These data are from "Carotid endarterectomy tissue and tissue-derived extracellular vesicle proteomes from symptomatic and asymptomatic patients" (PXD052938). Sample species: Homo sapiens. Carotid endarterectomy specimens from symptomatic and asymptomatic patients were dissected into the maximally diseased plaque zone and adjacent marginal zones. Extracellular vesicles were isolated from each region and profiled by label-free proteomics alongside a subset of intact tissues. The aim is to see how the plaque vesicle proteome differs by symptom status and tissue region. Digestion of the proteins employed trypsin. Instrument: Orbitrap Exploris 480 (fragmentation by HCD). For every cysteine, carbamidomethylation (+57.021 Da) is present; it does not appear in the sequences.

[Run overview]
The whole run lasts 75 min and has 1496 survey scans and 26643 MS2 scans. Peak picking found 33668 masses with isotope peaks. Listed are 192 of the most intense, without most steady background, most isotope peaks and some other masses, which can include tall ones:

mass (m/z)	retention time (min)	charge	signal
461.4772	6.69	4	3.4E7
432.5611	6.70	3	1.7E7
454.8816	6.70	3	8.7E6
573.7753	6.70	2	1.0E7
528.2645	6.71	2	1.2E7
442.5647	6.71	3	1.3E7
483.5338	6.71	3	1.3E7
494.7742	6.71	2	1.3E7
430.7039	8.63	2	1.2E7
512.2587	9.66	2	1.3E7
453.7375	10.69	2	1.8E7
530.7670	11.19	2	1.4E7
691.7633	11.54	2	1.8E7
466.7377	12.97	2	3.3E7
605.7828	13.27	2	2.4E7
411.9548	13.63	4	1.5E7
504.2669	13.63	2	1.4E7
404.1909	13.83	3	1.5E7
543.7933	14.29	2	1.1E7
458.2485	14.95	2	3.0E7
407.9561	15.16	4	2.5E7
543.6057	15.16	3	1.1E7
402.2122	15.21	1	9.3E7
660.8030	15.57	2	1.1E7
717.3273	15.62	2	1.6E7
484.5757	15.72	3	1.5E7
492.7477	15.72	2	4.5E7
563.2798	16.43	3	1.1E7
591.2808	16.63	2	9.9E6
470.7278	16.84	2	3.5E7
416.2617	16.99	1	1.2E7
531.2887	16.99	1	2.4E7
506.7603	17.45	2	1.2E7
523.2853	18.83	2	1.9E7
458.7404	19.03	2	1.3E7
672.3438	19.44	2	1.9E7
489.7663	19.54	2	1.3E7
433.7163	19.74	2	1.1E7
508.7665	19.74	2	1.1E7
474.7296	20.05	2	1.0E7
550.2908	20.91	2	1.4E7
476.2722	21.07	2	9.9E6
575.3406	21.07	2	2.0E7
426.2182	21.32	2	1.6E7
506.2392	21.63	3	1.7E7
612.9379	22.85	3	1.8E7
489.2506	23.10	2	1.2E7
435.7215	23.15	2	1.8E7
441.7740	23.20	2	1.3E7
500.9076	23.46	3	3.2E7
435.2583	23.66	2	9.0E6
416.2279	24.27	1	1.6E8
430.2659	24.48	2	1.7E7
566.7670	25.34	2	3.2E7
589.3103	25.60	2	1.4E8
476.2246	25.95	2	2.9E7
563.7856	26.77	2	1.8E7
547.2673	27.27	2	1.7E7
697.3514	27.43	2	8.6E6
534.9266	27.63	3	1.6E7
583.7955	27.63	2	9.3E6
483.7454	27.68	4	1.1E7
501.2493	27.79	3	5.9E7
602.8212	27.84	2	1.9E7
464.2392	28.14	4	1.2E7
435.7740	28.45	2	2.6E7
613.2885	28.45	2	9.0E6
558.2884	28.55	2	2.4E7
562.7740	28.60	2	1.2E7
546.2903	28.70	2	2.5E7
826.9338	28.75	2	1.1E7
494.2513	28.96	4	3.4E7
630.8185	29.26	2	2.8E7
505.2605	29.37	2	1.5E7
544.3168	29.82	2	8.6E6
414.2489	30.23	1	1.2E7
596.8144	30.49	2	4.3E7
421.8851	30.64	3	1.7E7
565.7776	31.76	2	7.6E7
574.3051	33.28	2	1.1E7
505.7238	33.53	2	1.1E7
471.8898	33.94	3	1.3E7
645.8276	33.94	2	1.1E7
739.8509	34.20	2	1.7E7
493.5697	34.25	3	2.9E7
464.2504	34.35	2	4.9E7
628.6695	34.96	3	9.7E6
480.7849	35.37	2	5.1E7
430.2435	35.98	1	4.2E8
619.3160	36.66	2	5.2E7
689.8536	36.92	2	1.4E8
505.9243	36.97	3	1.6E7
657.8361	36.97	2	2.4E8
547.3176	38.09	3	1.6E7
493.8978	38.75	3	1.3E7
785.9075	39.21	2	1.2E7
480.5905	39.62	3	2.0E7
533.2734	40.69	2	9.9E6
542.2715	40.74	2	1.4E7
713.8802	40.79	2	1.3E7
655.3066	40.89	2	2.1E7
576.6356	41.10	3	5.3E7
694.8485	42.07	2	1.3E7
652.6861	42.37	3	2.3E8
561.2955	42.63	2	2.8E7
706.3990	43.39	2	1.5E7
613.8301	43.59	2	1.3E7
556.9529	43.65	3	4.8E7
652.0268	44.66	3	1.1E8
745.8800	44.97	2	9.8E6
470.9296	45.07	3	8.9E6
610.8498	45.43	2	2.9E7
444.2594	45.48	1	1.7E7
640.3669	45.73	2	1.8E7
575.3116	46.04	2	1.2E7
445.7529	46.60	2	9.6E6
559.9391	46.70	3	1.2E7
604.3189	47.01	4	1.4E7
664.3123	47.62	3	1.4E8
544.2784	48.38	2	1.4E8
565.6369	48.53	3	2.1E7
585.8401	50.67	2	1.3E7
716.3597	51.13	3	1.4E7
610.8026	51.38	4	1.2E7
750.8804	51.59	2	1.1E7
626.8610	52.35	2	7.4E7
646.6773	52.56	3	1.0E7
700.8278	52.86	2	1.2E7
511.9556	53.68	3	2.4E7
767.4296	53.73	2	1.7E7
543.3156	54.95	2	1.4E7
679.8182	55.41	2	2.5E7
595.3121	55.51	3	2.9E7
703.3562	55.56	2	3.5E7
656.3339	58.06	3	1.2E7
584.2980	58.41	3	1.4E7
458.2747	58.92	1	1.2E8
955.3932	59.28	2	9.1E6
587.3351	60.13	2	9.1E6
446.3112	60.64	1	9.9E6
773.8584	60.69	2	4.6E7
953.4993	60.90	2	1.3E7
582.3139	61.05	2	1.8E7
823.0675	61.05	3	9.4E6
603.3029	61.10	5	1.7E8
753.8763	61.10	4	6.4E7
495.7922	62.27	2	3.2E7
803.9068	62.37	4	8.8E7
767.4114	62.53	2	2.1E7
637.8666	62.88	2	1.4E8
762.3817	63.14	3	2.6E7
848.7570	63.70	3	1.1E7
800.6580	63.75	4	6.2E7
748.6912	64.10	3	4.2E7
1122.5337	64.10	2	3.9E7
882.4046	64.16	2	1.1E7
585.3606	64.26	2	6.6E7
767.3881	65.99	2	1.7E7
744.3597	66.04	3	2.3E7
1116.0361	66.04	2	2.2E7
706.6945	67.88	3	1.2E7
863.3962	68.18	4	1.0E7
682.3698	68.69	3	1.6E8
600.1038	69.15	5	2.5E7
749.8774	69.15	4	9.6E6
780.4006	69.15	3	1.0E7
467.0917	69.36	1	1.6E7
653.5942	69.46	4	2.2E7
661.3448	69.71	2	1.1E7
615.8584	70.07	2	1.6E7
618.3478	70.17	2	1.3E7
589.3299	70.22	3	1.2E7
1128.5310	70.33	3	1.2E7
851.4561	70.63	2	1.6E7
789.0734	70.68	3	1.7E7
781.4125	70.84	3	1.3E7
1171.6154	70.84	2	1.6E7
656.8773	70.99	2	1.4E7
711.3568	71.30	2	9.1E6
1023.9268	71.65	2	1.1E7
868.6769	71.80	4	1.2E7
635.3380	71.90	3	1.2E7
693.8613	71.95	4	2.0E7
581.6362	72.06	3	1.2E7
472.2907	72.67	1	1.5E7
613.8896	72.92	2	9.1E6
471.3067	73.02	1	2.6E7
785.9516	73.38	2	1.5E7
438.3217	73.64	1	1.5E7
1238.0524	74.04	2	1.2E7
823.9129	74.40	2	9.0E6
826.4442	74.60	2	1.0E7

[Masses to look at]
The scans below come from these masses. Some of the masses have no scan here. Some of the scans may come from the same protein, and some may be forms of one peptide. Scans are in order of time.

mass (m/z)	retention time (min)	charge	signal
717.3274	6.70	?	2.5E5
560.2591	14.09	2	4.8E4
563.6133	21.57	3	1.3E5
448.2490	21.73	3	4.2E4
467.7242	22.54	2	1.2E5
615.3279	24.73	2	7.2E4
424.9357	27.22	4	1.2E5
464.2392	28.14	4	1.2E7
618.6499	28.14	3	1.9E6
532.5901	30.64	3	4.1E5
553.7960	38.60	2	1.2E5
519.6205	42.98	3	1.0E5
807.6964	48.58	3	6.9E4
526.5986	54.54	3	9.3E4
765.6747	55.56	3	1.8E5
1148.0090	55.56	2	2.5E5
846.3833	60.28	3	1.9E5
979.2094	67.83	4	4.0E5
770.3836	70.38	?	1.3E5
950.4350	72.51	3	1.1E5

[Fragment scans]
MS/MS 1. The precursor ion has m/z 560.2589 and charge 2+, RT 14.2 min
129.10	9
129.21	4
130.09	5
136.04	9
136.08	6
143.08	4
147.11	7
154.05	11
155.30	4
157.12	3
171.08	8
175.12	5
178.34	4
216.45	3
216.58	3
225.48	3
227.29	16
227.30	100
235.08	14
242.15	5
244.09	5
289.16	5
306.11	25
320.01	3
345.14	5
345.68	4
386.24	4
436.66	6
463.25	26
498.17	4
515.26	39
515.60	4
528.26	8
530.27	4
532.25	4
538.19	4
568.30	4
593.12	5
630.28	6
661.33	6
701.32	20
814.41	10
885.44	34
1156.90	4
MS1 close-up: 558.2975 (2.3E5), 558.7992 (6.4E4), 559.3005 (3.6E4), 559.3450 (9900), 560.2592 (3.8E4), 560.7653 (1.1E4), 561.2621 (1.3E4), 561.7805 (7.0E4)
Shortlist:
1) SM[Oxidation]ALADPENR - 0.99
Peaks accounted for: 171.08 -> b2-CH4SO, 175.12 -> y1, 235.08 -> b2, 289.16 -> y2, 306.11 -> b3, 515.26 -> y4, 528.26 -> precursor-CH4SO 2+, 630.28 -> y5, 701.32 -> y6, 814.41 -> y7, 885.44 -> y8

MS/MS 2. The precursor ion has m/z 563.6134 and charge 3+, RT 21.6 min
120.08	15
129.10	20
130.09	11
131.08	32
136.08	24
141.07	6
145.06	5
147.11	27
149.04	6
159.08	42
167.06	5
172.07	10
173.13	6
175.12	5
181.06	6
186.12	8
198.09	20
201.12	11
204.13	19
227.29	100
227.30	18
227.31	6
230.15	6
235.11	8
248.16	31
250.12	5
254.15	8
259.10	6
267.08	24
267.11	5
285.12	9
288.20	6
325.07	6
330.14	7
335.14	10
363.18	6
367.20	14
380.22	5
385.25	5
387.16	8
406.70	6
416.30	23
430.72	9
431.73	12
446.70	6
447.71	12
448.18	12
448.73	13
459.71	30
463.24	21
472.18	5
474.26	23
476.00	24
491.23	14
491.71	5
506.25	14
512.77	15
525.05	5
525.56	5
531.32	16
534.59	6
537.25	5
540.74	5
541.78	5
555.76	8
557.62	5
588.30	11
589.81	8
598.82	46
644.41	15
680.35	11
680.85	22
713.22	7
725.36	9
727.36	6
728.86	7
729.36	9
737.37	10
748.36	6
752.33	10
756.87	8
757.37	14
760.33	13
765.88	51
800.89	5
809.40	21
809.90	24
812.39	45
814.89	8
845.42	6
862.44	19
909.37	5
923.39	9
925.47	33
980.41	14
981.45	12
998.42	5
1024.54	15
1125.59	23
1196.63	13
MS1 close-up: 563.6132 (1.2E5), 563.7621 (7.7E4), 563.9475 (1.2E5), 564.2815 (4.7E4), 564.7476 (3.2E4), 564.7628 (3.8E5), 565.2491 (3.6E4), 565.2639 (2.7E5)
Shortlist:
1) ASGNYATVISHNPETK - 0.99
Peaks accounted for: 129.10 -> y1-H2O, 130.09 -> y1-NH3, 131.08 -> a2, 136.08 -> imm Y, 141.07 -> b2-H2O, 145.06 -> int SG, 147.11 -> y1, 159.08 -> b2, 172.07 -> int GN, 173.13 -> int TV-CO, 198.09 -> b3-H2O, 201.12 -> int TV, 230.15 -> y2-H2O, 235.11 -> int YA, 248.16 -> y2, 259.10 -> int SGN, 330.14 -> b4, 335.14 -> int GNY, 363.18 -> y6 2+, 385.25 -> int ATVI, 406.70 -> y7 2+, 463.24 -> y8 2+, 474.26 -> y4, 512.77 -> y9 2+, 588.30 -> y5, 589.81 -> y11-H2O 2+, 598.82 -> y11 2+, 680.35 -> y12 2+, 725.36 -> y6, 728.86 -> y13-NH3 2+, 729.36 -> y13-NH3 2+ isotope, 737.37 -> y13 2+, 756.87 -> y14-H2O 2+, 757.37 -> y14-NH3 2+, 765.88 -> y14 2+, 800.89 -> y15-NH3 2+, 809.40 -> y15 2+, 809.90 -> y15 2+ isotope, 812.39 -> y7, 925.47 -> y8, 1024.54 -> y9, 1125.59 -> y10, 1196.63 -> y11

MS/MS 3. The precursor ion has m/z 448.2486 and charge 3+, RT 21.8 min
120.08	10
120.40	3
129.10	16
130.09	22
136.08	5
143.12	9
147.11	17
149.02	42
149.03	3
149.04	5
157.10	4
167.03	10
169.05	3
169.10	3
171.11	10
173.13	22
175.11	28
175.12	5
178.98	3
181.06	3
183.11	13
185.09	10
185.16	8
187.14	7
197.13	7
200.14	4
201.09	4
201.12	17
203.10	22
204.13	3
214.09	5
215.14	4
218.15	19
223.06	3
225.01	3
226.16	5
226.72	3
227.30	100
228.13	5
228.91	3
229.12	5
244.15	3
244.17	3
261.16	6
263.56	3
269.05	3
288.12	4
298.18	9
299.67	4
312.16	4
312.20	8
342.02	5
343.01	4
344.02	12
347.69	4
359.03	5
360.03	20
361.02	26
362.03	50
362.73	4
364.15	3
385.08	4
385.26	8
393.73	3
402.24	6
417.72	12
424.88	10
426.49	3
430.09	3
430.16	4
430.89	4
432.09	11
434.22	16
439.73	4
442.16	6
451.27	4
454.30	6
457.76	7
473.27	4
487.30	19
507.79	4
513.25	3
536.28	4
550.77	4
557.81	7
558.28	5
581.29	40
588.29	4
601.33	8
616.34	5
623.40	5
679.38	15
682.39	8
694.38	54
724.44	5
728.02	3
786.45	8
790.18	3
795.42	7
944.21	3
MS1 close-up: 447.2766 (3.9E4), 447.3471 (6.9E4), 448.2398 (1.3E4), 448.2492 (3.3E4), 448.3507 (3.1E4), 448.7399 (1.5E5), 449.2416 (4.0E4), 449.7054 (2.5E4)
Shortlist:
1) EVTVQGLEPSRK - 0.90
Peaks accounted for: 129.10 -> y1-H2O, 130.09 -> y1-NH3, 147.11 -> y1, 201.12 -> a2, 229.12 -> b2, 244.15 -> y4 2+, 299.67 -> y5-H2O 2+, 312.16 -> b3-H2O, 393.73 -> y7 2+, 457.76 -> y8 2+, 487.30 -> y4, 557.81 -> y10 2+, 616.34 -> y5, 786.45 -> y7
Apparently also in the isolation window: TTIFTDAK (2+), giving 203.10 -> b2, 218.15 -> y2, 434.22 -> y4, 581.29 -> y5, 694.38 -> y6, 795.42 -> y7

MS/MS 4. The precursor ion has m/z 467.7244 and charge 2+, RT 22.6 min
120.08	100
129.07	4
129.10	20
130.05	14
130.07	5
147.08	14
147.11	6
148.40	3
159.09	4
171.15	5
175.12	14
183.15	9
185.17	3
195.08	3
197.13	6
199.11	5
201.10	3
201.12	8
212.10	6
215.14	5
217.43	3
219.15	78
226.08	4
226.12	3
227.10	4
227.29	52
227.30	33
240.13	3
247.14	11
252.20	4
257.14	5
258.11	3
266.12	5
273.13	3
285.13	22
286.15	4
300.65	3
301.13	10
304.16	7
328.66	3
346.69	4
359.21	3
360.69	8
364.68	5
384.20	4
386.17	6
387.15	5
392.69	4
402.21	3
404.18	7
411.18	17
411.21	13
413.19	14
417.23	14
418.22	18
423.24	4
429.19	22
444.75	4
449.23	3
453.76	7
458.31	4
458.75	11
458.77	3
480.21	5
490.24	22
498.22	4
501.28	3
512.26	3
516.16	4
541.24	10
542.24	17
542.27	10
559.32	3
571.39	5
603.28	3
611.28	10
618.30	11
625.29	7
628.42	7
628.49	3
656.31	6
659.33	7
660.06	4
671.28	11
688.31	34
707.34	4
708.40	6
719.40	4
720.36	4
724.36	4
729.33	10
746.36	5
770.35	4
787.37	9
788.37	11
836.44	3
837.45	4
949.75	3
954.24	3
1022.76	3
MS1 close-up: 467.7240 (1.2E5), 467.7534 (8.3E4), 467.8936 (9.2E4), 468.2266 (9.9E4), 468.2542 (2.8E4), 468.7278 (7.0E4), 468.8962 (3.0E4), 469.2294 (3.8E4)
Shortlist:
1) FVFHQEQ - 0.99
Peaks accounted for: 120.08 -> imm F, 129.07 -> y1-H2O, 130.05 -> y1-NH3, 147.08 -> y1, 219.15 -> a2, 247.14 -> b2, 258.11 -> y2-H2O, 384.20 -> int VFH, 386.17 -> y3-H2O, 387.15 -> y3-NH3, 404.18 -> y3, 413.19 -> int FHQ, 512.26 -> int VFHQ, 541.24 -> y4, 542.24 -> int FHQE, 659.33 -> b5, 671.28 -> y5-NH3, 688.31 -> y5, 787.37 -> y6, 788.37 -> b6

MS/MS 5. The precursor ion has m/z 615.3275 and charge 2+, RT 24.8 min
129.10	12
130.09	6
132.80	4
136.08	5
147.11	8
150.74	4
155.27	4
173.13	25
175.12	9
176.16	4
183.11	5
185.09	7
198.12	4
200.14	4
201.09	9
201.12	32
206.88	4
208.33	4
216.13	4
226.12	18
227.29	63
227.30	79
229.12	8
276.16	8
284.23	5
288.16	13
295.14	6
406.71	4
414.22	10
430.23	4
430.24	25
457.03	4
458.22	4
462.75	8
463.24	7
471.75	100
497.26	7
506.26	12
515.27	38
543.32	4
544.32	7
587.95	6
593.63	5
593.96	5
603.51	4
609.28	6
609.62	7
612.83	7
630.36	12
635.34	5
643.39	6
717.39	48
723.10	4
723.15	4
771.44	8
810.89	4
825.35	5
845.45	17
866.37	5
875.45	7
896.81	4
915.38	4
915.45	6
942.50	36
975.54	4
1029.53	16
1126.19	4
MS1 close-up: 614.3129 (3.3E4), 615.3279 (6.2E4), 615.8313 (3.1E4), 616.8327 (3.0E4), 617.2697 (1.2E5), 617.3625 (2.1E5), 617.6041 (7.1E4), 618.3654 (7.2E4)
Shortlist:
1) SLSPQSSLPASR - 0.99
Peaks accounted for: 173.13 -> a2, 175.12 -> y1, 183.11 -> b2-H2O, 185.09 -> int SP, 198.12 -> int PQ-CO, 201.12 -> b2, 226.12 -> int PQ, 288.16 -> b3, 414.22 -> y8-H2O 2+, 430.24 -> y4, 462.75 -> y9-H2O 2+, 463.24 -> y9-NH3 2+, 471.75 -> y9 2+, 506.26 -> y10-H2O 2+, 515.27 -> y10 2+, 543.32 -> y5, 630.36 -> y6, 717.39 -> y7, 845.45 -> y8, 942.50 -> y9, 1029.53 -> y10

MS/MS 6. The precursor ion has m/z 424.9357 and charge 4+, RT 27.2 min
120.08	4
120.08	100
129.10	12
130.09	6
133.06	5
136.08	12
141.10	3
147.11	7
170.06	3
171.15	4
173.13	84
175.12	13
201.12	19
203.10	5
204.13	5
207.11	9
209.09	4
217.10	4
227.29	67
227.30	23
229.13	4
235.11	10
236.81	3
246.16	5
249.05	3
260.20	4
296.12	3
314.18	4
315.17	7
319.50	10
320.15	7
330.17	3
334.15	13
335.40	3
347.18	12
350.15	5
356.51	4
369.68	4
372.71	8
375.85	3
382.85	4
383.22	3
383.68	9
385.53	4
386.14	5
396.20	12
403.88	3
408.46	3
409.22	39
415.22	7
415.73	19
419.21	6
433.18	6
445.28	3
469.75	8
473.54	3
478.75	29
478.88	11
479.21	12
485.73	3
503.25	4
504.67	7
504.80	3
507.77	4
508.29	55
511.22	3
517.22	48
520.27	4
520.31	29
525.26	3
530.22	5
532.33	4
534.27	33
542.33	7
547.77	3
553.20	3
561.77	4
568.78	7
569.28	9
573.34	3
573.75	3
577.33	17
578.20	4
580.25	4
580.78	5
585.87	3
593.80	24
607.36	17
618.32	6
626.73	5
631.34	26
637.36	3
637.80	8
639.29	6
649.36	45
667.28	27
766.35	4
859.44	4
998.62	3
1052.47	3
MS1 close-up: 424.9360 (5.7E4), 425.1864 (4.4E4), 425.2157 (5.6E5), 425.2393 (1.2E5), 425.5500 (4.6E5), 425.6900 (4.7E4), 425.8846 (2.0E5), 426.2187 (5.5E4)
Shortlist: not identified

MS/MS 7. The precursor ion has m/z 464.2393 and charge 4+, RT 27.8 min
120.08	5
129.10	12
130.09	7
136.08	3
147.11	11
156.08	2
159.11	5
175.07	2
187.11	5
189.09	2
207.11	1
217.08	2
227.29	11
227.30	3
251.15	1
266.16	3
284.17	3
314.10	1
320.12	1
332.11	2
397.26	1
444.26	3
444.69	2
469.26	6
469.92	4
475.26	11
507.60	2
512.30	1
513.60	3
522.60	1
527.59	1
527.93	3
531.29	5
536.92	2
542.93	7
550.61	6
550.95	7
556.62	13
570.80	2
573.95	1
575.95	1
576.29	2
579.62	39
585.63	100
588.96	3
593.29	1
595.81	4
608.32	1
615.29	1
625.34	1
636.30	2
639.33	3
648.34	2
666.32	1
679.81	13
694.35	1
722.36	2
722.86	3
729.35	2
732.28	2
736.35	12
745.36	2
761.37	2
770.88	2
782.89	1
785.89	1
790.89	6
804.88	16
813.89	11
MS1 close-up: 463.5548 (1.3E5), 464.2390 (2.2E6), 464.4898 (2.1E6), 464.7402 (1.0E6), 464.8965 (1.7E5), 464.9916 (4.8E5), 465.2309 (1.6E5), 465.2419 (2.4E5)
Shortlist:
1) VSEDERDRVLEELHK - 0.99
Peaks accounted for: 129.10 -> y1-H2O, 130.09 -> y1-NH3, 147.11 -> y1, 159.11 -> a2, 187.11 -> b2, 189.09 -> int SE-CO, 217.08 -> int SE, 251.15 -> int LH, 266.16 -> y2-H2O, 284.17 -> y2, 314.10 -> int SED-H2O, 332.11 -> int SED, 397.26 -> y3, 475.26 -> y11 3+, 512.30 -> y8 2+, 513.60 -> y12 3+, 556.62 -> y13 3+, 585.63 -> y14 3+, 729.35 -> b12 2+, 785.89 -> b13 2+

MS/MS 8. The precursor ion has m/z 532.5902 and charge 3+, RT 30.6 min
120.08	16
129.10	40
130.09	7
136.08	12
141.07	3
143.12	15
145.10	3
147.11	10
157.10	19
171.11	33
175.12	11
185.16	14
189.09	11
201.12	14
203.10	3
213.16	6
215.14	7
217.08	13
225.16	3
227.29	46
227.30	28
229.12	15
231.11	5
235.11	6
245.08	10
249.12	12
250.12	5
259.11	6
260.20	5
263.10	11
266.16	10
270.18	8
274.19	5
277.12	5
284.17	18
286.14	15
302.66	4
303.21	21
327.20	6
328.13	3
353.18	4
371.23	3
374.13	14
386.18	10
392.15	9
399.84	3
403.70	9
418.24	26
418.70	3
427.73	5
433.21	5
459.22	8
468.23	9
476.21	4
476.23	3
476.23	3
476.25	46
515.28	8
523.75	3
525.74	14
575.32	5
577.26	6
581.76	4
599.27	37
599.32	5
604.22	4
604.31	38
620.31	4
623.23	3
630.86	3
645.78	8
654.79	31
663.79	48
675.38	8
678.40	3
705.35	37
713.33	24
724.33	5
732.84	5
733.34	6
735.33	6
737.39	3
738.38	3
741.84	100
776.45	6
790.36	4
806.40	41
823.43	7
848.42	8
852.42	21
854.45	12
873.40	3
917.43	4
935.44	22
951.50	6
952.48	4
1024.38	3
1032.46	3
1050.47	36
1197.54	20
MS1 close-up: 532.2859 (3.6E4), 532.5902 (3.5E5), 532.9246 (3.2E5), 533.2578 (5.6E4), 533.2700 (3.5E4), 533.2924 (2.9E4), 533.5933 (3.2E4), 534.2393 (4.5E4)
Shortlist:
1) LGVEFDETTADDRK - 0.99
Peaks accounted for: 120.08 -> imm F, 129.10 -> y1-H2O, 130.09 -> y1-NH3, 143.12 -> a2, 147.11 -> y1, 157.10 -> int GV, 171.11 -> b2, 201.12 -> int VE-CO, 203.10 -> int TT, 217.08 -> int DE-CO, 229.12 -> int VE, 235.11 -> int FD-CO, 245.08 -> int DE, 249.12 -> int EF-CO, 259.11 -> int EF-H2O, 263.10 -> int FD, 270.18 -> b3, 277.12 -> int EF, 286.14 -> int GVE, 302.66 -> y5 2+, 303.21 -> y2, 353.18 -> y6 2+, 374.13 -> int EFD-H2O, 392.15 -> int EFD, 403.70 -> y7 2+, 418.24 -> y3, 433.21 -> int GVEF, 459.22 -> y8-H2O 2+, 468.23 -> y8 2+, 525.74 -> y9 2+, 599.27 -> y10 2+, 604.31 -> y5, 654.79 -> y11-H2O 2+, 663.79 -> y11 2+, 705.35 -> y6, 713.33 -> y12 2+, 732.84 -> y13-H2O 2+, 733.34 -> y13-H2O 2+ isotope, 741.84 -> y13 2+, 790.36 -> b7, 806.40 -> y7, 873.40 -> b8-H2O, 917.43 -> y8-H2O, 935.44 -> y8, 1032.46 -> y9-H2O, 1050.47 -> y9, 1197.54 -> y10

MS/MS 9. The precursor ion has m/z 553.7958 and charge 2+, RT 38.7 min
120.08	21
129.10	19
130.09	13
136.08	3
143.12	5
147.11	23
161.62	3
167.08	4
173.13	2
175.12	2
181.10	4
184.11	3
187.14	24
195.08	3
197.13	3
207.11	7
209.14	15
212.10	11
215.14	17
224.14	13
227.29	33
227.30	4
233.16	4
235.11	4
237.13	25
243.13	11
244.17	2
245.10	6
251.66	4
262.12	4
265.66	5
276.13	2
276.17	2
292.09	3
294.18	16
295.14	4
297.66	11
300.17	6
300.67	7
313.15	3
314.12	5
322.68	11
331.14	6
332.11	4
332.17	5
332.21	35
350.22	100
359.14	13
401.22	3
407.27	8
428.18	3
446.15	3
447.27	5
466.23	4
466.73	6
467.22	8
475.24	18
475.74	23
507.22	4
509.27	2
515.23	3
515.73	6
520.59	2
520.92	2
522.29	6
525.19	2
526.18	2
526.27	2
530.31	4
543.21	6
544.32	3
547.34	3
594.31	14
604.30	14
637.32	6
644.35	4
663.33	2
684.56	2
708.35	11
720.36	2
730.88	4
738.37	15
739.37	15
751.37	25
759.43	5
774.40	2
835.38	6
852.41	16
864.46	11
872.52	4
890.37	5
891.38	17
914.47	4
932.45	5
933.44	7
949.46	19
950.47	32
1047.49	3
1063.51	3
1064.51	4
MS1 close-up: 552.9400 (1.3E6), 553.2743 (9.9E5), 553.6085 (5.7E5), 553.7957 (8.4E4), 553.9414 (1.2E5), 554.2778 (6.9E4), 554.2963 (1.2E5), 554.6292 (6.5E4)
Shortlist:
1) ELIFQETAR - 0.55
Peaks accounted for: 120.08 -> imm F, 175.12 -> y1, 215.14 -> a2, 243.13 -> b2, 604.30 -> y5, 751.37 -> y6, 864.46 -> y7
Apparently also in the isolation window: HVIPM[Oxidation]NPNTDDLFK (3+), giving 147.11 -> y1, 237.13 -> b2, 294.18 -> y2, 350.22 -> b3, 407.27 -> y3, 447.27 -> b4, 522.29 -> y4, 594.31 -> b5, 637.32 -> y5, 708.35 -> b6, 738.37 -> y6, 852.41 -> y7, 949.46 -> y8, 1063.51 -> y9

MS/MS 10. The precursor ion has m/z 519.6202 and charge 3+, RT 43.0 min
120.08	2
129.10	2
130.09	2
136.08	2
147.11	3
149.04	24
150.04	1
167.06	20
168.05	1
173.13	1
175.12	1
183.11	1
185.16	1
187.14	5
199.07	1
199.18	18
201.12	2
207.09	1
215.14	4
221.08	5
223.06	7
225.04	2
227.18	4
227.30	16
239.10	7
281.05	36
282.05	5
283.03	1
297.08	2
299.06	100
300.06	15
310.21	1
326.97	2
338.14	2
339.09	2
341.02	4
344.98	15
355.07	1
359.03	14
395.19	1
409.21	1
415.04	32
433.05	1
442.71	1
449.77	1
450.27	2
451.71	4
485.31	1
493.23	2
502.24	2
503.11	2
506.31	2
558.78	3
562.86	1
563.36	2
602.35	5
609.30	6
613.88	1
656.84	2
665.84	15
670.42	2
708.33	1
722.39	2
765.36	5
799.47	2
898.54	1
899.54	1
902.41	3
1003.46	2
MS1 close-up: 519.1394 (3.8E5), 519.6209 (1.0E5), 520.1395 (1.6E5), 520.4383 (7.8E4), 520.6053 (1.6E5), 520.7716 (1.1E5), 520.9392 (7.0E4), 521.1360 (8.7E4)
Shortlist: unknown

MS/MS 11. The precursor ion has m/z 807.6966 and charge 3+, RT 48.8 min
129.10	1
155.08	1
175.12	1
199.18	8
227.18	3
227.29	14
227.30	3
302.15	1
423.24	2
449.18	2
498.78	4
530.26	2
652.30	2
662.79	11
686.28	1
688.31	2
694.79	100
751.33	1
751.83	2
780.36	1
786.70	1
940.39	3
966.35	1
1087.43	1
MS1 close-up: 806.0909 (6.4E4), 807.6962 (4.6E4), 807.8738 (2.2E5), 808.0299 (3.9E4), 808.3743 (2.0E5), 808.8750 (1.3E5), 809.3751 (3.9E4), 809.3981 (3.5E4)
Shortlist: not identified
Seems to contain ions of: IIPGFM[Oxidation]CQGGDFTR (2+), giving 175.12 -> y1, 227.18 -> b2, 423.24 -> y3, 652.30 -> y6, 780.36 -> y7, 940.39 -> y8, 1087.43 -> y9

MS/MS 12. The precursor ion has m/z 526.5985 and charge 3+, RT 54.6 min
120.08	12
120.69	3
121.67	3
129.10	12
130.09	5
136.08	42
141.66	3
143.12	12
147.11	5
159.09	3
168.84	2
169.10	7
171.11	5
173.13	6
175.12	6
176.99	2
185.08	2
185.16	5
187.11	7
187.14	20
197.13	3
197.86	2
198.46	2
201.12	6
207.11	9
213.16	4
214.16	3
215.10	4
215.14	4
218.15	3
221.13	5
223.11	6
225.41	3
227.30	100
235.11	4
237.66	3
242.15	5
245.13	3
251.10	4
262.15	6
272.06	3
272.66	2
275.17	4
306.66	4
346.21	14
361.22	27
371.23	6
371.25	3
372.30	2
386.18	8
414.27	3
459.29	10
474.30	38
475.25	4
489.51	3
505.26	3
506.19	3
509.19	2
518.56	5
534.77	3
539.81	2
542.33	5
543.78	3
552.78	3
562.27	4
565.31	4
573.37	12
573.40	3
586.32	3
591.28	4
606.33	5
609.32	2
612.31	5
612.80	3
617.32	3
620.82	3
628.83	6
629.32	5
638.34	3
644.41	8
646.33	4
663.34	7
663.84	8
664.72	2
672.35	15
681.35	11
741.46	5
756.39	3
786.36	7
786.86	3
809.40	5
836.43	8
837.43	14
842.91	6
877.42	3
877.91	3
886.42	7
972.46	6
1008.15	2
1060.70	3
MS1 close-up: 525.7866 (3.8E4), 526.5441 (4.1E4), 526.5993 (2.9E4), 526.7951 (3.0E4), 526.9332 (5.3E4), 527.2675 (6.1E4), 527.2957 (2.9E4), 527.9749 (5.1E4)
Shortlist:
1) TFHIFYYM[Oxidation]IAGAK - 0.99
Peaks accounted for: 120.08 -> imm F, 129.10 -> y1-H2O, 130.09 -> y1-NH3, 136.08 -> imm Y, 147.11 -> y1, 201.12 -> y2-NH3, 218.15 -> y2, 221.13 -> a2, 275.17 -> y3, 346.21 -> y4, 386.18 -> b3, 459.29 -> y5, 505.26 -> precursor-CH4SO 3+, 542.33 -> y6-CH4SO, 606.33 -> y6, 646.33 -> b5, 809.40 -> b6, 972.46 -> b7

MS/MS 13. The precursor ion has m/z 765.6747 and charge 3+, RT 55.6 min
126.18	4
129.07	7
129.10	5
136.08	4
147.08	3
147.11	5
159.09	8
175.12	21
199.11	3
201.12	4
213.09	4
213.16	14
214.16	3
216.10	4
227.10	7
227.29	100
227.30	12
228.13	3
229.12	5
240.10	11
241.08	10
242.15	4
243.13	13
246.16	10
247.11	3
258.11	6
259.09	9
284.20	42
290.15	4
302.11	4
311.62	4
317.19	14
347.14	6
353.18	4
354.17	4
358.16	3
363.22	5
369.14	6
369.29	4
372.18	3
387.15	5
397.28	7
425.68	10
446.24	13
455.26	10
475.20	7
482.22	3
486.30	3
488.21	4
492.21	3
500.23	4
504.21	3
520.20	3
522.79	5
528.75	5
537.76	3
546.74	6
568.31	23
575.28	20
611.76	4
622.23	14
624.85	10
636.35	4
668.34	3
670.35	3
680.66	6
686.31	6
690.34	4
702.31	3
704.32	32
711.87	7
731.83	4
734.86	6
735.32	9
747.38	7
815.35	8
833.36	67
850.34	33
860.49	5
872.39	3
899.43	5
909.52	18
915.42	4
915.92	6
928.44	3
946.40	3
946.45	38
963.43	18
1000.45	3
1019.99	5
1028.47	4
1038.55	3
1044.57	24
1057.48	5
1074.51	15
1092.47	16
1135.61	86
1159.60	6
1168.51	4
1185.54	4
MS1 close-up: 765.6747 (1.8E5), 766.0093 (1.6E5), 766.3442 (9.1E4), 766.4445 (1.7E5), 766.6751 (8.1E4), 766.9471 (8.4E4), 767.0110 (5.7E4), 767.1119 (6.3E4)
Shortlist:
1) M[Oxidation]AQQM[Oxidation]LDLEEQLEEEEAAR - 0.99
Peaks accounted for: 175.12 -> y1, 246.16 -> y2, 317.19 -> y3, 347.14 -> b3, 354.17 -> int LEE-H2O, 358.16 -> int DLE, 369.14 -> int EEQ-H2O, 372.18 -> int LEE, 387.15 -> int EEQ, 446.24 -> y4, 475.20 -> b4, 500.23 -> int LEEQ, 504.21 -> int QM[Oxidation]LD, 528.75 -> y9-H2O 2+, 537.76 -> y9 2+, 575.28 -> y5, 622.23 -> b5, 686.31 -> y6-H2O, 704.32 -> y6, 735.32 -> b6, 815.35 -> y7-H2O, 833.36 -> y7, 850.34 -> b7, 899.43 -> b8-CH4SO, 928.44 -> y8-H2O, 946.40 -> b8-NH3, 946.45 -> y8, 963.43 -> b8, 1028.47 -> b9-CH4SO, 1057.48 -> y9-NH3, 1074.51 -> y9, 1092.47 -> b9, 1185.54 -> y10-H2O
Apparently also in the isolation window: VLALPEPSPAAPTLR (2+), giving 213.16 -> b2, 284.20 -> b3, 397.28 -> b4, 486.30 -> y4, 909.52 -> y9, 1038.55 -> y10, 1135.61 -> y11

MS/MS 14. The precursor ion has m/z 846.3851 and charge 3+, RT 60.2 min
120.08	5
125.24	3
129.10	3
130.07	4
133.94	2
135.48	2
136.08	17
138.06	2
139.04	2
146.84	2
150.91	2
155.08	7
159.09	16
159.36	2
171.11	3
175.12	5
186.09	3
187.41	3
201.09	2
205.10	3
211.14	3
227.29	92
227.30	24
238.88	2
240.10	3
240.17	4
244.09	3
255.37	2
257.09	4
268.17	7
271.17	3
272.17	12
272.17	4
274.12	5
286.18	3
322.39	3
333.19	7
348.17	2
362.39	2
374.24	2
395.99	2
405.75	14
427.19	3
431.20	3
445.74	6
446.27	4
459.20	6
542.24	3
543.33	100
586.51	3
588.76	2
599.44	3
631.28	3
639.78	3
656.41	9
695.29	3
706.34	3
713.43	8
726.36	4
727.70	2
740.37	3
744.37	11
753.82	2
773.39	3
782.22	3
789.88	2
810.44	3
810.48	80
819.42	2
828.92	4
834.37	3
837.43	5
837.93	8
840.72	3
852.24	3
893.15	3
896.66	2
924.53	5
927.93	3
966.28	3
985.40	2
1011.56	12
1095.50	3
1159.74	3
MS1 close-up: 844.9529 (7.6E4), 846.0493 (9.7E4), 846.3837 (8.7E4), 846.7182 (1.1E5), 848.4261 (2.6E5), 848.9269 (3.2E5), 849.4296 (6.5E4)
Shortlist: none found

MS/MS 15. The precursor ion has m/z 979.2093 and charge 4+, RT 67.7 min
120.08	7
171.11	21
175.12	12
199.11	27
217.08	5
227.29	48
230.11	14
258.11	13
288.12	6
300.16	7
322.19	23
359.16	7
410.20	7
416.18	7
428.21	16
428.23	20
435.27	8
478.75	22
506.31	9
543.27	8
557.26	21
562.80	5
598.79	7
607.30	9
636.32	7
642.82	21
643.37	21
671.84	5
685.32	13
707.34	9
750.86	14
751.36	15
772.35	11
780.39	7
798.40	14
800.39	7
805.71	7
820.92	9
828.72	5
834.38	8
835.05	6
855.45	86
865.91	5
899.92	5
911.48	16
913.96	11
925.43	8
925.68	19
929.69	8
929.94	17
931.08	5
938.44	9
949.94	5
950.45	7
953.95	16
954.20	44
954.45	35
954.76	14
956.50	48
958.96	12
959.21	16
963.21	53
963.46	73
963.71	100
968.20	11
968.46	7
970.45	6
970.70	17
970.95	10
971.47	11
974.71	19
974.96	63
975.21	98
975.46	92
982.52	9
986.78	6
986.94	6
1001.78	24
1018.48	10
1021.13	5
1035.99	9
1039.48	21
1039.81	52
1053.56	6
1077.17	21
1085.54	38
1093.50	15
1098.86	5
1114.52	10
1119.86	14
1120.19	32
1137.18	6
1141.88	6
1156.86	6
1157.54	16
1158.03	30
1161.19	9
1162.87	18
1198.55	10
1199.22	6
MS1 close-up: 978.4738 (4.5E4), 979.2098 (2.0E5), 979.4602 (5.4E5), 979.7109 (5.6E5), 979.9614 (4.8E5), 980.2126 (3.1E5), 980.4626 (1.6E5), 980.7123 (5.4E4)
Shortlist:
1) TPTQEQLLAAAM[Oxidation]AAARGEDEDEVSEAQETPDHAIFR - 0.99
Peaks accounted for: 120.08 -> imm F, 171.11 -> a2, 175.12 -> y1, 199.11 -> b2, 217.08 -> int SE, 230.11 -> int TQ, 258.11 -> int QE, 288.12 -> int SEA, 300.16 -> b3, 322.19 -> y2, 359.16 -> int TQE, 410.20 -> b4-H2O, 416.18 -> int SEAQ, 428.21 -> b4, 428.23 -> y7 2+, 435.27 -> y3, 478.75 -> y8 2+, 506.31 -> y4, 543.27 -> y9 2+, 557.26 -> b5, 598.79 -> y10-NH3 2+, 607.30 -> y10 2+, 642.82 -> y11 2+, 643.37 -> y5, 685.32 -> b6, 707.34 -> y12 2+, 750.86 -> y13 2+, 751.36 -> y13 2+ isotope, 780.39 -> b7-H2O, 798.40 -> b7, 800.39 -> y14 2+, 820.92 -> b16 2+, 834.38 -> y22 3+, 855.45 -> y7, 911.48 -> b8, 913.96 -> b18 2+, 929.69 -> y34 4+, 929.94 -> y34 4+ isotope, 953.95 -> y35 4+, 954.20 -> y35 4+ isotope, 954.45 -> y35 4+ 2nd isotope, 956.50 -> y8, 963.21 -> precursor-CH4SO 4+, 963.46 -> precursor-CH4SO 4+ isotope, 963.71 -> precursor-CH4SO 4+ 2nd isotope, 971.47 -> b19 2+, 974.71 -> precursor-H2O 4+, 974.96 -> precursor-NH3 4+, 975.21 -> precursor-NH3 4+ isotope, 975.46 -> precursor-NH3 4+ 2nd isotope, 982.52 -> b9, 986.94 -> y17 2+, 1001.78 -> y28 3+, 1035.99 -> b20 2+, 1039.48 -> y29 3+, 1039.81 -> y29 3+ isotope, 1053.56 -> b10, 1077.17 -> y30 3+, 1085.54 -> y9, 1093.50 -> b21 2+, 1119.86 -> y31 3+, 1120.19 -> y31 3+ isotope, 1158.03 -> b22 2+, 1162.87 -> y32 3+, 1198.55 -> b23-H2O 2+

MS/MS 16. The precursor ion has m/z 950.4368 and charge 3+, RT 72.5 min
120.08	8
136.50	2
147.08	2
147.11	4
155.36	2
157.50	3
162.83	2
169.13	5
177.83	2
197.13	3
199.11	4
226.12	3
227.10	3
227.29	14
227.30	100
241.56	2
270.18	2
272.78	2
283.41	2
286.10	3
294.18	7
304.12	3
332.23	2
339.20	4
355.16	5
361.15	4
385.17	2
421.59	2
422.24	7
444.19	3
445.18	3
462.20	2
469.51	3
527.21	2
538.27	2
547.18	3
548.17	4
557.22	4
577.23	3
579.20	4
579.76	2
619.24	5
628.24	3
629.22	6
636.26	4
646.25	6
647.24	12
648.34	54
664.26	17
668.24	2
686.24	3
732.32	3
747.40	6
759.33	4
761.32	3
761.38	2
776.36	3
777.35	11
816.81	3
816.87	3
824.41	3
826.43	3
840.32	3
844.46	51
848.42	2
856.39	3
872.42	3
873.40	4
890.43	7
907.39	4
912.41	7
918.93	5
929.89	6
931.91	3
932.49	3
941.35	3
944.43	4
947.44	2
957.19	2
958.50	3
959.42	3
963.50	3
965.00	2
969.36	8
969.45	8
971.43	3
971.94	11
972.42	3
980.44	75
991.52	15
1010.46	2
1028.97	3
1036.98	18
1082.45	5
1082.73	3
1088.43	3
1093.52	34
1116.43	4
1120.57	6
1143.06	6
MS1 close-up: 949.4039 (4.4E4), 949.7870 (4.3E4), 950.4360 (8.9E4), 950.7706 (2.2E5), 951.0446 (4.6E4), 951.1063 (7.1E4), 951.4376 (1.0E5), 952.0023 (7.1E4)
Shortlist:
1) SSEM[Oxidation]NVLIPTEGGDFNEFPVPEQFK + a sodium ion in place of a proton (+21.982 Da) (site open) - 0.90
Peaks accounted for: 120.08 -> imm F, 147.08 -> a2, 147.11 -> y1, 169.13 -> int PV-CO, 197.13 -> int PV, 199.11 -> int PT, 227.10 -> int PE, 286.10 -> b3-H2O, 294.18 -> y2, 304.12 -> b3, 355.16 -> int PEQ, 361.15 -> int M[Oxidation]NV, 385.17 -> int PTEG, 422.24 -> y3, 547.18 -> b5-H2O, 548.17 -> b5-NH3, 579.20 -> int PTEGGD[Cation:Na], 636.26 -> a6, 646.25 -> b6-H2O, 647.24 -> b6-NH3, 648.34 -> y5, 664.26 -> b6, 747.40 -> y6, 759.33 -> b7-H2O, 777.35 -> b7, 816.87 -> y14 2+, 826.43 -> b8-CH4SO, 844.46 -> y7, 872.42 -> b8-H2O, 873.40 -> b8-NH3, 890.43 -> b8, 931.91 -> y16 2+, 944.43 -> precursor-H2O 3+, 971.43 -> y17-H2O 2+, 971.94 -> y17-NH3 2+, 980.44 -> y17 2+, 991.52 -> y8, 1036.98 -> y18 2+, 1093.52 -> y19 2+, 1120.57 -> y9, 1143.06 -> y20 2+

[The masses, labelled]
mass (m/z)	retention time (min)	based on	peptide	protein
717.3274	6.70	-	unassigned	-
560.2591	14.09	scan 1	SM[Oxidation]ALADPENR	SNTB1
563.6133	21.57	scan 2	ASGNYATVISHNPETK	RPL8
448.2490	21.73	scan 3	EVTVQGLEPSRK	TNXB
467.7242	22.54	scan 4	FVFHQEQ	FHL1 (or a close relative)
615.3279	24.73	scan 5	SLSPQSSLPASR	PDLIM2
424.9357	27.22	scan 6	unassigned	-
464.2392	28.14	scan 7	VSEDERDRVLEELHK	TPM1
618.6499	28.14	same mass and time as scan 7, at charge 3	VSEDERDRVLEELHK	TPM1
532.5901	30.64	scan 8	LGVEFDETTADDRK	FABP3
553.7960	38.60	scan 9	ELIFQETAR (uncertain)	MAPK3, if the peptide is right
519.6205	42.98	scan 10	unassigned	-
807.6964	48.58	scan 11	unassigned	-
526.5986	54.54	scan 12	TFHIFYYM[Oxidation]IAGAK	MYH11
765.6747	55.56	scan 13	M[Oxidation]AQQM[Oxidation]LDLEEQLEEEEAAR	MYH11
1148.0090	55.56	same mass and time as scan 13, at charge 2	M[Oxidation]AQQM[Oxidation]LDLEEQLEEEEAAR	MYH11
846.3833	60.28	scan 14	unassigned	-
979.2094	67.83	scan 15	TPTQEQLLAAAM[Oxidation]AAARGEDEDEVSEAQETPDHAIFR	AEBP1
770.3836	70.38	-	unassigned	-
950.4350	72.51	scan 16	SSEM[Oxidation]NVLIPTEGGDFNEFPVPEQFK, carrying a sodium ion in place of a proton (+21.982 Da) at an undetermined site	CAP1

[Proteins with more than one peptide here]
- Scans 12 and 13: 2 peptides of Myosin-11 (MYH11, P35749). These scans cover residues 280-292 and 948-966 of its 1972 residues.